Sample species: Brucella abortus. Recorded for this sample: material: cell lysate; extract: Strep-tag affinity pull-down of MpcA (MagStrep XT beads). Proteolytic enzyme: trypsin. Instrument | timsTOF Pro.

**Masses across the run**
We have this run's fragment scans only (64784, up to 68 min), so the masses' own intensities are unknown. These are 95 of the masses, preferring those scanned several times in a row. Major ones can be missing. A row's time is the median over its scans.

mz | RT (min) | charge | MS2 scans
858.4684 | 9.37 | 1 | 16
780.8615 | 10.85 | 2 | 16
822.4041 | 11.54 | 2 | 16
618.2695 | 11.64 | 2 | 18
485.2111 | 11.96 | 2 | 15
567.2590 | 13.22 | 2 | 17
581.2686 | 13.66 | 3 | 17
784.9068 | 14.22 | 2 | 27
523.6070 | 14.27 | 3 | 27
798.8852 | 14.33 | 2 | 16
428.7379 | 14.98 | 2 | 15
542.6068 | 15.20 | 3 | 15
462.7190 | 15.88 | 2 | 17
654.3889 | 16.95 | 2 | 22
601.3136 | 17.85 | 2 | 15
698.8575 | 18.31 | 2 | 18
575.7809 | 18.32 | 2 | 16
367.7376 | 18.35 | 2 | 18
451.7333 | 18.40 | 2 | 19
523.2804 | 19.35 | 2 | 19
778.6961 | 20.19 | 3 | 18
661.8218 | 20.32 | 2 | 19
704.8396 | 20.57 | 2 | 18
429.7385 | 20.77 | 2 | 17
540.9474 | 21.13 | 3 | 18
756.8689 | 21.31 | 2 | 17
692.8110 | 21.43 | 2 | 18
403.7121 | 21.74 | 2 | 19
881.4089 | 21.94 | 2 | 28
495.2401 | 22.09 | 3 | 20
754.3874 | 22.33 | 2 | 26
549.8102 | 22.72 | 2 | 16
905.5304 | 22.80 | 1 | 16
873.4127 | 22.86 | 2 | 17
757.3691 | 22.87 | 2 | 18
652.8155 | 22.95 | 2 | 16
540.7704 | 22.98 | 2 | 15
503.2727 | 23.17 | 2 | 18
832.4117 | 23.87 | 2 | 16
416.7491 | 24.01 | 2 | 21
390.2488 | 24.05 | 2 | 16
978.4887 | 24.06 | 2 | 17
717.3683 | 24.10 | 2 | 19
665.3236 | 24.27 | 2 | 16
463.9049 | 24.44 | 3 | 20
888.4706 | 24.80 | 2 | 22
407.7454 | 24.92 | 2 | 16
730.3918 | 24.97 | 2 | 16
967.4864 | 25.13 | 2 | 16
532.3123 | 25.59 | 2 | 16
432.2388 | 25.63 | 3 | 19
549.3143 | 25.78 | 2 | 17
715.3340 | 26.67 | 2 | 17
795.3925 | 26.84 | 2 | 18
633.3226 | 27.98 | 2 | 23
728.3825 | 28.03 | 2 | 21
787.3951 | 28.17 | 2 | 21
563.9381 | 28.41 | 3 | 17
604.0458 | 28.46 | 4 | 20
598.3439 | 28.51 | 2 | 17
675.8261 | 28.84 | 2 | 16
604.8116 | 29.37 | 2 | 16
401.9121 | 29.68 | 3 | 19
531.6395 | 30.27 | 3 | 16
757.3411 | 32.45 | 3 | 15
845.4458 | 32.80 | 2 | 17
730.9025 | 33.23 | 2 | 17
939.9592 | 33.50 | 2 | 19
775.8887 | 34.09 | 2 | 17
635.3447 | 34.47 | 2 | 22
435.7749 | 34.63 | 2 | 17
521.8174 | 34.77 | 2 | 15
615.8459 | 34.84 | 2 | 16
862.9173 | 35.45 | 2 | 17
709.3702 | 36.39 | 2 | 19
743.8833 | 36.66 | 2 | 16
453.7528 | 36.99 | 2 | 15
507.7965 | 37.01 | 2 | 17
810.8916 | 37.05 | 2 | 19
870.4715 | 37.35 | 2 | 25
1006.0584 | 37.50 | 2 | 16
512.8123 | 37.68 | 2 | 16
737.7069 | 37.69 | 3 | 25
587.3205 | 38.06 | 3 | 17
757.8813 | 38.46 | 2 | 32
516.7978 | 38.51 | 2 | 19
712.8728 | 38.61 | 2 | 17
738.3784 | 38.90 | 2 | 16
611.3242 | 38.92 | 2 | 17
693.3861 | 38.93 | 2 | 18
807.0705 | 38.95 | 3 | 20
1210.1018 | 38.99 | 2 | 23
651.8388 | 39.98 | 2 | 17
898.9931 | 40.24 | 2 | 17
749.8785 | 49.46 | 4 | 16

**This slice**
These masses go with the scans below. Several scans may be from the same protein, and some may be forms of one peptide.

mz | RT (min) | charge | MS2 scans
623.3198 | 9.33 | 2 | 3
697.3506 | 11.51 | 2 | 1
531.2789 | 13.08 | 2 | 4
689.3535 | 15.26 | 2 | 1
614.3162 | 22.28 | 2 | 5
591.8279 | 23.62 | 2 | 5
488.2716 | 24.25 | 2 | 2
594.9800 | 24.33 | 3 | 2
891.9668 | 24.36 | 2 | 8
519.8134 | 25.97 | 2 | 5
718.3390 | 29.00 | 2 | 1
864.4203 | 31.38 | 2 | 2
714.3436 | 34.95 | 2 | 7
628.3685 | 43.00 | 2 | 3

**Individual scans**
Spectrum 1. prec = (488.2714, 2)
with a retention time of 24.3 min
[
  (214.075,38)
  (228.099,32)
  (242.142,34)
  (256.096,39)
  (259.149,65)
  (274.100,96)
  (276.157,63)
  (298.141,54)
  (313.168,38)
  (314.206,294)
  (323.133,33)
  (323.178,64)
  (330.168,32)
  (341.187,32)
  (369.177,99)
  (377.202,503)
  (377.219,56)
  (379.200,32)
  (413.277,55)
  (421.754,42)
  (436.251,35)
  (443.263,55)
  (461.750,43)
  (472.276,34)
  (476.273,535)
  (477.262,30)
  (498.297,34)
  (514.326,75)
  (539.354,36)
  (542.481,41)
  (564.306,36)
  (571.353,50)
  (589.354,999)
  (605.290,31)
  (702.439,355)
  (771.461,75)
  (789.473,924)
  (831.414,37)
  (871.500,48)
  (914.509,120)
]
Peak assignments:
m/z 256.096: b3-H2O
m/z 274.100: b3
m/z 276.157: y2
m/z 314.206: int SIL
m/z 330.168: int VTE
m/z 369.177: b4-H2O
m/z 377.202: y3
m/z 413.277: int SILV
m/z 421.754: y8-H2O²⁺
m/z 476.273: y4
m/z 589.354: y5
m/z 702.439: y6
m/z 771.461: y7-H2O
m/z 789.473: y7
Plausible peptides:
1) DASILVTEK (confident, 99%)
Protein: Aspartyl/glutamyl-tRNA(Asn/Gln) amidotransferase subunit B (gatB, Q57DK8)

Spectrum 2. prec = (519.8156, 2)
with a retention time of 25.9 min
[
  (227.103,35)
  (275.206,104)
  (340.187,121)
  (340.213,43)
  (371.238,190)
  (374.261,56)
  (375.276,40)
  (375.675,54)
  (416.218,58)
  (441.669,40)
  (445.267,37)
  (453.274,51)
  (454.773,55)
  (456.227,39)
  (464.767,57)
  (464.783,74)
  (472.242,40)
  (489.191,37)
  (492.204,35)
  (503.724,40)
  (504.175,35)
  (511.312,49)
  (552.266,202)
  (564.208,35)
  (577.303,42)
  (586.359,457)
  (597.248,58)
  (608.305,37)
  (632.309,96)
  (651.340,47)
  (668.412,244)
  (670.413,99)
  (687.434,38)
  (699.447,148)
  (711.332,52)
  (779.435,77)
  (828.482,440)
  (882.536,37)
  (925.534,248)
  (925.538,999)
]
Peak assignments:
m/z 275.206: y2
m/z 340.187: b3
m/z 453.274: b4
m/z 552.266: int PELPD
m/z 586.359: y5
m/z 651.340: int PELPDV
m/z 699.447: y6
m/z 828.482: y7
m/z 925.534: y8
Plausible peptides:
1) LPELPDVKK (confident, 99%)
Protein: Aspartyl/glutamyl-tRNA(Asn/Gln) amidotransferase subunit B (gatB, Q57DK8)

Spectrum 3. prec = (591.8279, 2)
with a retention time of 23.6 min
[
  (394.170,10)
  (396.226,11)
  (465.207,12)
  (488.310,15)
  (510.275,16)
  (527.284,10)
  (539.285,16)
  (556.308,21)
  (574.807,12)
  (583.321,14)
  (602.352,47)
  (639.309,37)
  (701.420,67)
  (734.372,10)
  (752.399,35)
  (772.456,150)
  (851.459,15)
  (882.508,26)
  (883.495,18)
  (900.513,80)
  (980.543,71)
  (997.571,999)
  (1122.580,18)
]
Peak assignments:
m/z 394.170: b4-NH3
m/z 396.226: int PQAV
m/z 465.207: b5-NH3
m/z 488.310: y4
m/z 556.308: y10²⁺
m/z 583.321: p-NH3²⁺
m/z 602.352: y5
m/z 639.309: int PQAVNE
m/z 701.420: y6
m/z 772.456: y7
m/z 882.508: y8-H2O
m/z 883.495: y8-NH3
m/z 900.513: y8
m/z 980.543: y9-NH3
m/z 997.571: y9
Plausible peptides:
1) ANPQAVNELVK (confident, 99%)
Protein: Aspartyl/glutamyl-tRNA(Asn/Gln) amidotransferase subunit B (gatB, Q57DK8)

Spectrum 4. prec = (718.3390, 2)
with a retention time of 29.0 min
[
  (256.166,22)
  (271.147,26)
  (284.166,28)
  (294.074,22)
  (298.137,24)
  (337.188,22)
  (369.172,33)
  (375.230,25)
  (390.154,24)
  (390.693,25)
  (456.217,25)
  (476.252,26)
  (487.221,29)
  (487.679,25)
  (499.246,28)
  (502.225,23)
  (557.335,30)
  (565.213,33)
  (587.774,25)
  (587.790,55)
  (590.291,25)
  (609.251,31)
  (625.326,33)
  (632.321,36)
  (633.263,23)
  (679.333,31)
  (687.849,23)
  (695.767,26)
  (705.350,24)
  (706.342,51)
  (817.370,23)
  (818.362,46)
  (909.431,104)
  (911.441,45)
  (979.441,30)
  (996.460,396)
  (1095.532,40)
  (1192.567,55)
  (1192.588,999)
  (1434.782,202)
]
Peak assignments:
m/z 375.230: y3
m/z 587.790: y11-H2O²⁺
m/z 632.321: y12²⁺
m/z 705.350: y6
m/z 909.431: y8
m/z 979.441: y9-NH3
m/z 996.460: y9
m/z 1095.532: y10
m/z 1192.588: y11
Plausible peptides:
1) DGAPVSGFNSEDLK (confident, 99%)
Protein: CycY, thiol:disulfide interchange protein, thioredoxin family (cycY, Q57FS3)

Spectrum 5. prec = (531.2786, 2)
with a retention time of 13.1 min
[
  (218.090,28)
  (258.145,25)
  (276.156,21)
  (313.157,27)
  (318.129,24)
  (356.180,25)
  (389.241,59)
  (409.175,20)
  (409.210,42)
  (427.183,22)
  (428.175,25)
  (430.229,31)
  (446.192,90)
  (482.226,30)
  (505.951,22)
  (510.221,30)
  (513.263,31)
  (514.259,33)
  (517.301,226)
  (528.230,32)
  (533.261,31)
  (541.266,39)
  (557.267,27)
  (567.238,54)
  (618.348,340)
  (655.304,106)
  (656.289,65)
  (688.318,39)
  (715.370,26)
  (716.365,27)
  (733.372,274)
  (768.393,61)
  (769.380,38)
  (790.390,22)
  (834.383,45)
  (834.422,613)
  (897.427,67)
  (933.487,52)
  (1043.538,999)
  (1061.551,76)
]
Peak assignments:
m/z 258.145: y2-H2O
m/z 276.156: y2
m/z 318.129: int TDT
m/z 389.241: y3
m/z 427.183: b4-NH3
m/z 517.301: y5
m/z 528.230: b5-NH3
m/z 618.348: y6
m/z 655.304: b7-H2O
m/z 656.289: b7-NH3
m/z 715.370: y7-H2O
m/z 733.372: y7
m/z 768.393: b8-H2O
m/z 769.380: b8-NH3
m/z 834.422: y8
m/z 897.427: b9-H2O
m/z 933.487: y9
m/z 1061.551: p
Plausible peptides:
1) QVTDTGAIEK (confident, 99%)
Protein: Aspartyl/glutamyl-tRNA(Asn/Gln) amidotransferase subunit B (gatB, Q57DK8)

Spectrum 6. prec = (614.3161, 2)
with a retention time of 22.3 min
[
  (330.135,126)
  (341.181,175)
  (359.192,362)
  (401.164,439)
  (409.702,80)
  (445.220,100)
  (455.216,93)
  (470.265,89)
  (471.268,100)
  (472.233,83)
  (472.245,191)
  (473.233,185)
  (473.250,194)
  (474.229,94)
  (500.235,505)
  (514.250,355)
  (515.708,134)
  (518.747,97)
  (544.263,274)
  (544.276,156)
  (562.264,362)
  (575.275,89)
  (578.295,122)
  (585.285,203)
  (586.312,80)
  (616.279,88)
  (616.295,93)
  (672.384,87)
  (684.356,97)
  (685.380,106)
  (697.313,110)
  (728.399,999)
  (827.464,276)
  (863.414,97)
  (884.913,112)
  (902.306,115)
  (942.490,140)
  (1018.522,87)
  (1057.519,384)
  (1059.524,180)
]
Peak assignments:
m/z 341.181: y3-H2O
m/z 359.192: y3
m/z 401.164: b4
m/z 473.233: y4
m/z 500.235: b5
m/z 544.276: y5
m/z 684.356: b7
m/z 728.399: y7
m/z 827.464: y8
m/z 942.490: y9
m/z 1057.519: y10
Plausible peptides:
1) AVDDVIAANPDK (confident, 99%)
Protein: Aspartyl/glutamyl-tRNA(Asn/Gln) amidotransferase subunit B (gatB, Q57DK8)

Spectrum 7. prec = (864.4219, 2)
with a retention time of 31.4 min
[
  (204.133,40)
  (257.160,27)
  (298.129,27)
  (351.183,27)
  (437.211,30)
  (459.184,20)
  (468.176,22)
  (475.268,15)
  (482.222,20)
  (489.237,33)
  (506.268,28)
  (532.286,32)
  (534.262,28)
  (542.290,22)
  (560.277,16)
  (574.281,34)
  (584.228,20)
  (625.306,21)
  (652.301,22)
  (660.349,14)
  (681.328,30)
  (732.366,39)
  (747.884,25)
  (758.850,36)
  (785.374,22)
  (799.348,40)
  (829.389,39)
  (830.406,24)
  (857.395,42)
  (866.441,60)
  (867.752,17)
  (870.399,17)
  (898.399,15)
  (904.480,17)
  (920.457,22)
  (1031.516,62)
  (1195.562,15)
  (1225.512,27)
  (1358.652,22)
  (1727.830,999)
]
Peak assignments:
m/z 204.133: y2
m/z 475.268: y4
m/z 532.286: y5
m/z 534.262: b5
m/z 732.366: y7
m/z 1031.516: y10
m/z 1727.830: p
Plausible peptides:
1) AIADYYEAVAEGRDGK (fairly confident, 90%)
Protein: Aspartyl/glutamyl-tRNA(Asn/Gln) amidotransferase subunit B (gatB, Q57DK8)

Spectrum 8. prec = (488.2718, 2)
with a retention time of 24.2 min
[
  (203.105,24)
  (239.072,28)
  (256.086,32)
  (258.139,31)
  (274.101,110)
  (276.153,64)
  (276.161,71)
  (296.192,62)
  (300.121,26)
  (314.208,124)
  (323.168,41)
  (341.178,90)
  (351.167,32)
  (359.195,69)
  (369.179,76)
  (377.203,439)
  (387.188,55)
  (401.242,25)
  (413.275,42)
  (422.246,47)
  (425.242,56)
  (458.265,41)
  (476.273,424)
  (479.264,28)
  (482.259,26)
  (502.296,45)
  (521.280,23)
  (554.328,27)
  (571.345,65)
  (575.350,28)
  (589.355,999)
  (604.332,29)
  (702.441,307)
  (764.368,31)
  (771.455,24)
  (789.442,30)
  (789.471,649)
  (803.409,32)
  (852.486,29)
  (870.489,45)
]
The same precursor as scan 1 and at about the same time. Shared peaks include scan 1's b3, y2, y3, y4, y5, y6 and y7.
Peak assignments:
m/z 274.101: b3
m/z 276.153: y2
m/z 314.208: int SIL
m/z 359.195: y3-H2O
m/z 369.179: b4-H2O
m/z 377.203: y3
m/z 387.188: b4
m/z 413.275: int SILV
m/z 422.246: y8-NH3²⁺
m/z 458.265: y4-H2O
m/z 476.273: y4
m/z 479.264: p-H2O²⁺
m/z 482.259: b5-H2O
m/z 571.345: y5-H2O
m/z 589.355: y5
m/z 702.441: y6
m/z 771.455: y7-H2O
m/z 789.471: y7
Plausible peptides:
1) DASILVTEK (confident, 99%)
Protein: Aspartyl/glutamyl-tRNA(Asn/Gln) amidotransferase subunit B (gatB, Q57DK8)

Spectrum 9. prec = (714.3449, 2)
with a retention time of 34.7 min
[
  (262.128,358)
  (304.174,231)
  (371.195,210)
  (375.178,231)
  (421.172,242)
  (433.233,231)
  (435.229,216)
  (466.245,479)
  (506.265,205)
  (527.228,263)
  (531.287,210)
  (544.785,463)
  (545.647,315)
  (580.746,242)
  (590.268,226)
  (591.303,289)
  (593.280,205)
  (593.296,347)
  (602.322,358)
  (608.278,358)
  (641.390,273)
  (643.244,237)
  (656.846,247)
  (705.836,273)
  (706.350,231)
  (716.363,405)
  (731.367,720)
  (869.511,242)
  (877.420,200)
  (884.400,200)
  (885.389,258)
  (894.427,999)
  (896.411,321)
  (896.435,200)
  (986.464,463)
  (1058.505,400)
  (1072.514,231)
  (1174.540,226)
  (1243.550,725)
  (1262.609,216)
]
Peak assignments:
m/z 371.195: b4
m/z 531.287: y5
m/z 602.322: y6
m/z 705.836: p-NH3²⁺
m/z 731.367: y7
m/z 894.427: y8
m/z 1243.550: y11
Plausible peptides:
1) AIADYYEAVAEGR (confident, 99%)
Protein: Aspartyl/glutamyl-tRNA(Asn/Gln) amidotransferase subunit B (gatB, Q57DK8)

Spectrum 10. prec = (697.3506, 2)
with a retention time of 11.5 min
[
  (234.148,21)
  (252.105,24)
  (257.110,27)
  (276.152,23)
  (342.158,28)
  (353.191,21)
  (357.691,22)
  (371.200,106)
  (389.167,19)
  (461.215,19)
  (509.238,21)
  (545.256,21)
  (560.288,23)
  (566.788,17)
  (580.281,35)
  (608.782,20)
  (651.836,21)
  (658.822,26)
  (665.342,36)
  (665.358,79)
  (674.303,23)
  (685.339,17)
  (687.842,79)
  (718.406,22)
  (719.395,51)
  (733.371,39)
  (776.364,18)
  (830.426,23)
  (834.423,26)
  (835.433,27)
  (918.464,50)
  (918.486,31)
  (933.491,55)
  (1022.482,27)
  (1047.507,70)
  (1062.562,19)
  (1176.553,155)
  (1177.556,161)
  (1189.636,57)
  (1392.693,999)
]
Against scan 5, this peptide measures about 332.14 Da heavier. Recurring here: scan 5's y2, y7, y8 and y9.
Peak assignments:
m/z 276.152: y2
m/z 461.215: b4
m/z 560.288: b5
m/z 665.358: p-CH4SO²⁺
m/z 733.371: y7
m/z 776.364: b7
m/z 834.423: y8
m/z 835.433: y8+i
m/z 933.491: y9
m/z 1189.636: y11
Plausible peptides:
1) GM(+15.99)KQVTDTGAIEK (fairly confident, 90%)
Protein: Aspartyl/glutamyl-tRNA(Asn/Gln) amidotransferase subunit B (gatB, Q57DK8)

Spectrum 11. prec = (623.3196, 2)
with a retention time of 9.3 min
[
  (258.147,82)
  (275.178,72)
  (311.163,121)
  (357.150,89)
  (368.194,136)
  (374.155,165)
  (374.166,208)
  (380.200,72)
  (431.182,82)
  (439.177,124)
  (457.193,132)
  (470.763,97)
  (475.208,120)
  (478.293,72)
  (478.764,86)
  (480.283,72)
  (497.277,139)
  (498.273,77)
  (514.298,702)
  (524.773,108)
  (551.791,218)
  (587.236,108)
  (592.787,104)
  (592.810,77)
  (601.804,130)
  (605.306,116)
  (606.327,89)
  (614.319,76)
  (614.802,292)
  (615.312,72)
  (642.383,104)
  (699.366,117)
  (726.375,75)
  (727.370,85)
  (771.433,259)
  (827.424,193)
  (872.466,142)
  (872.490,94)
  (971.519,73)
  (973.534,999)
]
Peak assignments:
m/z 258.147: y2-NH3
m/z 368.194: int PAAQ
m/z 374.155: b3
m/z 457.193: b4-H2O
m/z 475.208: b4
m/z 478.764: y9-NH3²⁺
m/z 497.277: y5-NH3
m/z 514.298: y5
m/z 551.791: y10²⁺
m/z 614.319: p-H2O²⁺
m/z 614.802: p-NH3²⁺
m/z 642.383: y6
m/z 771.433: y7
m/z 872.490: y8
m/z 973.534: y9
Plausible peptides:
1) (+42.01)-TETTEKPAAQK (confident, 99%)
Protein: CycY, thiol:disulfide interchange protein, thioredoxin family (cycY, Q57FS3)

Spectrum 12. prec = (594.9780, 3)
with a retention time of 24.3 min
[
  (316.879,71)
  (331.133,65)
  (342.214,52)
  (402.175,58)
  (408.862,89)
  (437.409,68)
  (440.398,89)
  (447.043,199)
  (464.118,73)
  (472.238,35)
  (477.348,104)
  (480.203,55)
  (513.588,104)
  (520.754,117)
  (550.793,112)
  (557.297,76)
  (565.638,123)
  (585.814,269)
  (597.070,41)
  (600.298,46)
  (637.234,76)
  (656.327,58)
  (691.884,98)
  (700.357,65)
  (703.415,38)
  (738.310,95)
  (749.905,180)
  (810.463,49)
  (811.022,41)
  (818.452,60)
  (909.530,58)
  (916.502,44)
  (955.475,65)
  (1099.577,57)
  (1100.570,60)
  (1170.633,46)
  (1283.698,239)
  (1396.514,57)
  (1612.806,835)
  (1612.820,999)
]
Compared with scan 6, this peptide measures about 555.29 Da heavier. Moved by the same mass: scan 6's y5 to 1099.577 (y10 here), y7 to 1283.698 (y12 here), y10 to 1612.820 (y15 here).
Peak assignments:
m/z 472.238: int DKVE
m/z 557.297: y5-NH3
m/z 585.814: y11²⁺
m/z 691.884: y13²⁺
m/z 1099.577: y10
m/z 1170.633: y11
m/z 1283.698: y12
m/z 1612.820: y15
Plausible peptides:
1) AVDDVIAANPDKVEQAK (fairly confident, 90%)
Protein: Aspartyl/glutamyl-tRNA(Asn/Gln) amidotransferase subunit B (gatB, Q57DK8)

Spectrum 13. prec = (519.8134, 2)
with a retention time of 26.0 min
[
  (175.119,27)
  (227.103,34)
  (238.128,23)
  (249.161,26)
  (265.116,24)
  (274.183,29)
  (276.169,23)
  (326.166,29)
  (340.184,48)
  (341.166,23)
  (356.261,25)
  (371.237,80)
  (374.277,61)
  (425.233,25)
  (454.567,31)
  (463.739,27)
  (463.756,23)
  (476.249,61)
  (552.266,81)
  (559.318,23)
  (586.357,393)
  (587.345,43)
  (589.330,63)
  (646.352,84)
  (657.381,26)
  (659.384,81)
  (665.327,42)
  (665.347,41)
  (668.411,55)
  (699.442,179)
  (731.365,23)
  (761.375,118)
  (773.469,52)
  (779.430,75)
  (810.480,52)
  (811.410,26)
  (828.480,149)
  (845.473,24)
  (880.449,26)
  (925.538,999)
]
The same precursor as scan 2 and at about the same time. Shared peaks include scan 2's b3, y5, y6, y7 and y8.
Peak assignments:
m/z 227.103: int PE
m/z 340.184: b3
m/z 374.277: y3
m/z 552.266: int PELPD
m/z 586.357: y5
m/z 665.347: b6
m/z 699.442: y6
m/z 810.480: y7-H2O
m/z 828.480: y7
m/z 925.538: y8
Plausible peptides:
1) LPELPDVKK (confident, 99%)
Protein: Aspartyl/glutamyl-tRNA(Asn/Gln) amidotransferase subunit B (gatB, Q57DK8)
Likely interfering peptide: YLDGLTAER (2+), giving y1 175.119, y4 476.249, y5 589.330, y6 646.352, y7 761.375

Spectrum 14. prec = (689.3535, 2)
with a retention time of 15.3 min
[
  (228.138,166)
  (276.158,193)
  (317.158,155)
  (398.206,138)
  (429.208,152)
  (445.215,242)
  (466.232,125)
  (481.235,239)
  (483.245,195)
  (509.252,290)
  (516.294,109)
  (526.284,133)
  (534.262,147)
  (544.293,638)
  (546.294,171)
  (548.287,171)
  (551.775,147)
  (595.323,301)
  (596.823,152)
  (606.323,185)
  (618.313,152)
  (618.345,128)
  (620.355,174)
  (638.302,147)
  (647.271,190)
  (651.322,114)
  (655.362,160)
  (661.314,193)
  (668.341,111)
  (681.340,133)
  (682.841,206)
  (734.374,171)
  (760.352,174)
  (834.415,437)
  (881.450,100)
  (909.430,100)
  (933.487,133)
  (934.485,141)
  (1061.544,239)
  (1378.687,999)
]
Compared with scan 10, this peptide measures about 15.99 Da lighter. Shared peaks include that scan's y2, y8 and y9. Shifted by that mass: that scan's b4 to 445.215, b5 to 544.293.
Peak assignments:
m/z 276.158: y2
m/z 445.215: b4
m/z 516.294: a5
m/z 526.284: b5-H2O
m/z 544.293: b5
m/z 551.775: b11²⁺
m/z 595.323: y11²⁺
m/z 618.345: y6
m/z 760.352: b7
m/z 834.415: y8
m/z 933.487: y9
m/z 934.485: y9+i
m/z 1061.544: y10
Plausible peptides:
1) GMKQVTDTGAIEK (confident, 99%)
Protein: Aspartyl/glutamyl-tRNA(Asn/Gln) amidotransferase subunit B (gatB, Q57DK8)

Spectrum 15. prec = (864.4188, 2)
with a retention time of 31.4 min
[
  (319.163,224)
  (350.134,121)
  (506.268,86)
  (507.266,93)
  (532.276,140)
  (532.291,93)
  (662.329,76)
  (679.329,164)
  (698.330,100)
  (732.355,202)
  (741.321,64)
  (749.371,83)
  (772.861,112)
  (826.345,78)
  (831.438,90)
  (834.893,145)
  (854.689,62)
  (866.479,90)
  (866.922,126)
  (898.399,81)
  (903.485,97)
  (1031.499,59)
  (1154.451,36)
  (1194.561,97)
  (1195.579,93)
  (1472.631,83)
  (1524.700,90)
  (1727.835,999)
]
Same precursor as scan 7 and at about the same time. Shared peaks include scan 7's y5, y7 and y10.
Peak assignments:
m/z 319.163: y3
m/z 350.134: int ADY
m/z 532.291: y5
m/z 679.329: y12²⁺
m/z 732.355: y7
m/z 831.438: y8
m/z 1031.499: y10
m/z 1194.561: y11
m/z 1524.700: b14
m/z 1727.835: p
Plausible peptides:
1) AIADYYEAVAEGRDGK (confident, 99%)
Protein: Aspartyl/glutamyl-tRNA(Asn/Gln) amidotransferase subunit B (gatB, Q57DK8)

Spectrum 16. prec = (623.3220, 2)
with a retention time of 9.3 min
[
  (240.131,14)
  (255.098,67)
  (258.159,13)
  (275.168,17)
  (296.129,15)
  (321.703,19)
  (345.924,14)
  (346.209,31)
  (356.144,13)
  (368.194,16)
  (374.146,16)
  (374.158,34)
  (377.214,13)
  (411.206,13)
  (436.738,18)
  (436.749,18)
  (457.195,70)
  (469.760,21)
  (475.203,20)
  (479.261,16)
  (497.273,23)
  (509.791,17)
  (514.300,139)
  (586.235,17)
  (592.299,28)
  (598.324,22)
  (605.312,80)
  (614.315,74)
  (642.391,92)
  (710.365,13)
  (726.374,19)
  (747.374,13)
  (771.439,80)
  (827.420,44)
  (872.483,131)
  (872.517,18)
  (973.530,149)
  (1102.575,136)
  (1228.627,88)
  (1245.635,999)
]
The same precursor as scan 11 and at about the same time. The peaks in common include scan 11's b3, b4, y5, y6, y7, y8 and y9.
Peak assignments:
m/z 255.098: b2-H2O
m/z 275.168: y2
m/z 321.703: y6²⁺
m/z 346.209: y3
m/z 356.144: b3-H2O
m/z 368.194: int PAAQ
m/z 374.158: b3
m/z 377.214: y7-H2O²⁺
m/z 436.749: y8²⁺
m/z 457.195: b4-H2O
m/z 475.203: b4
m/z 497.273: y5-NH3
m/z 514.300: y5
m/z 586.235: b5-H2O
m/z 614.315: p-H2O²⁺
m/z 642.391: y6
m/z 771.439: y7
m/z 872.483: y8
m/z 973.530: y9
m/z 1102.575: y10
m/z 1245.635: p
Plausible peptides:
1) (+42.01)-TETTEKPAAQK (confident, 99%)
Protein: CycY, thiol:disulfide interchange protein, thioredoxin family (cycY, Q57FS3)

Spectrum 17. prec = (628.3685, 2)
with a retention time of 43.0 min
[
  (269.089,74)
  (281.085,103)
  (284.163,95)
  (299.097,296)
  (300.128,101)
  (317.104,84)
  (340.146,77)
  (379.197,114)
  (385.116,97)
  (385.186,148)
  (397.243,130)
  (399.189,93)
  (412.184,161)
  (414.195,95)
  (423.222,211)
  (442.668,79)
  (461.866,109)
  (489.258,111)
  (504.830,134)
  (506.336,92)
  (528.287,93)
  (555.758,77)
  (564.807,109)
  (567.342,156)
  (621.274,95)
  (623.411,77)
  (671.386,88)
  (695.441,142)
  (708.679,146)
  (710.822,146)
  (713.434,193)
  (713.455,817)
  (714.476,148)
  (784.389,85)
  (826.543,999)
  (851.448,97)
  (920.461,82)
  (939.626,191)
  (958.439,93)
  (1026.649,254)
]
Peak assignments:
m/z 284.163: int PSV
m/z 299.097: b3-H2O
m/z 317.104: b3
m/z 397.243: int IPSV
m/z 412.184: b4-H2O
m/z 504.830: y10-H2O²⁺
m/z 695.441: y7-H2O
m/z 713.455: y7
m/z 826.543: y8
m/z 939.626: y9
m/z 1026.649: y10
Plausible peptides:
1) DNSIIPSVLIGK (fairly confident, 90%)
Protein: CycY, thiol:disulfide interchange protein, thioredoxin family (cycY, Q57FS3)

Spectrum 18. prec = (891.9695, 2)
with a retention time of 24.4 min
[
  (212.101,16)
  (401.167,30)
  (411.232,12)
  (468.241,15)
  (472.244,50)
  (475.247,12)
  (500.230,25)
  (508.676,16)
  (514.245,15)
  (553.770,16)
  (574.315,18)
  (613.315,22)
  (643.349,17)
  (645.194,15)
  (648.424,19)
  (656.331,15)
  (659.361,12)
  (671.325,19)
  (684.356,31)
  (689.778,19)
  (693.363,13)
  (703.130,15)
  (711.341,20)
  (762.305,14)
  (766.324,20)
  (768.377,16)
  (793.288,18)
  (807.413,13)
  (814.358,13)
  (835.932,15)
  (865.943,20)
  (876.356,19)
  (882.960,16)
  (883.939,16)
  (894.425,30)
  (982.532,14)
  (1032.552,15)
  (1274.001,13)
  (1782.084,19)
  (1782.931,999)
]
Against scan 6, this peptide measures about 555.31 Da heavier. Recurring here: that scan's b4, b5 and b7.
Peak assignments:
m/z 401.167: b4
m/z 475.247: y4
m/z 500.230: b5
m/z 574.315: y5
m/z 613.315: b6
m/z 684.356: b7
m/z 882.960: p-H2O²⁺
Plausible peptides:
1) AVDDVIAANPDKVEQAK (fairly confident, 90%)
Protein: Aspartyl/glutamyl-tRNA(Asn/Gln) amidotransferase subunit B (gatB, Q57DK8)

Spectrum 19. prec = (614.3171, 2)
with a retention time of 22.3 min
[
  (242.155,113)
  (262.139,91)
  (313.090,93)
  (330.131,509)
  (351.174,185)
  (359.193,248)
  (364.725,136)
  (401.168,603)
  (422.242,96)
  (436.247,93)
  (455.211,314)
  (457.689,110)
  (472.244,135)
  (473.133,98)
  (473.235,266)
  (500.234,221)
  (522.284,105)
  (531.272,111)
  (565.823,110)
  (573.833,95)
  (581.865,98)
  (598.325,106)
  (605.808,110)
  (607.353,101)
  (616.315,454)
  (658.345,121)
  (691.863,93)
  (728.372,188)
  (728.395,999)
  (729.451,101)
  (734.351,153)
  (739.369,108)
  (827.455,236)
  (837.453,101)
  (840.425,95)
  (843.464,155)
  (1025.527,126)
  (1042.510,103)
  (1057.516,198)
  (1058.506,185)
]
The same precursor as scan 6 and at about the same time. Shared peaks include that scan's b4, b5, y3, y4, y7, y8 and y10.
Peak assignments:
m/z 262.139: y2
m/z 330.131: int VDD
m/z 359.193: y3
m/z 401.168: b4
m/z 473.235: y4
m/z 500.234: b5
m/z 605.808: p-NH3²⁺
m/z 728.395: y7
m/z 827.455: y8
m/z 1057.516: y10
Plausible peptides:
1) AVDDVIAANPDK (confident, 99%)
Protein: Aspartyl/glutamyl-tRNA(Asn/Gln) amidotransferase subunit B (gatB, Q57DK8)

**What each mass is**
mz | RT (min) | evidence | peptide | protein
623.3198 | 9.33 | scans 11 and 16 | (+42.01)-TETTEKPAAQK | cycY
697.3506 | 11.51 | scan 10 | GM(+15.99)KQVTDTGAIEK | gatB
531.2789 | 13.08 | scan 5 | QVTDTGAIEK | gatB
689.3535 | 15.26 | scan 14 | GMKQVTDTGAIEK | gatB
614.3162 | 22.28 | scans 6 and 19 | AVDDVIAANPDK | gatB
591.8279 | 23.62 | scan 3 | ANPQAVNELVK | gatB
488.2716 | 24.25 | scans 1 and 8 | DASILVTEK | gatB
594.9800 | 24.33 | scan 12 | AVDDVIAANPDKVEQAK | gatB
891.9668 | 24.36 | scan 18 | AVDDVIAANPDKVEQAK | gatB
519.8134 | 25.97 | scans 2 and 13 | LPELPDVKK | gatB
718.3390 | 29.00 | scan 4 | DGAPVSGFNSEDLK | cycY
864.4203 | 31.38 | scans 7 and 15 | AIADYYEAVAEGRDGK | gatB
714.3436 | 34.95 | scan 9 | AIADYYEAVAEGR | gatB
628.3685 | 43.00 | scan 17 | DNSIIPSVLIGK | cycY

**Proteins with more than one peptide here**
- Scans 1, 2, 3, 5, 6, 7, 8, 9, 10, 12, 13, 14, 15, 18 and 19: 9 peptides of Aspartyl/glutamyl-tRNA(Asn/Gln) amidotransferase subunit B (gatB, Q57DK8). These scans cover residues 318-326, 339-363, 433-462 and 483-493 of its 500 residues.
- Scans 4, 11, 16 and 17: 3 peptides of CycY, thiol:disulfide interchange protein, thioredoxin family (cycY, Q57FS3). These scans cover residues 2-12, 42-53 and 69-82 of its 203 residues.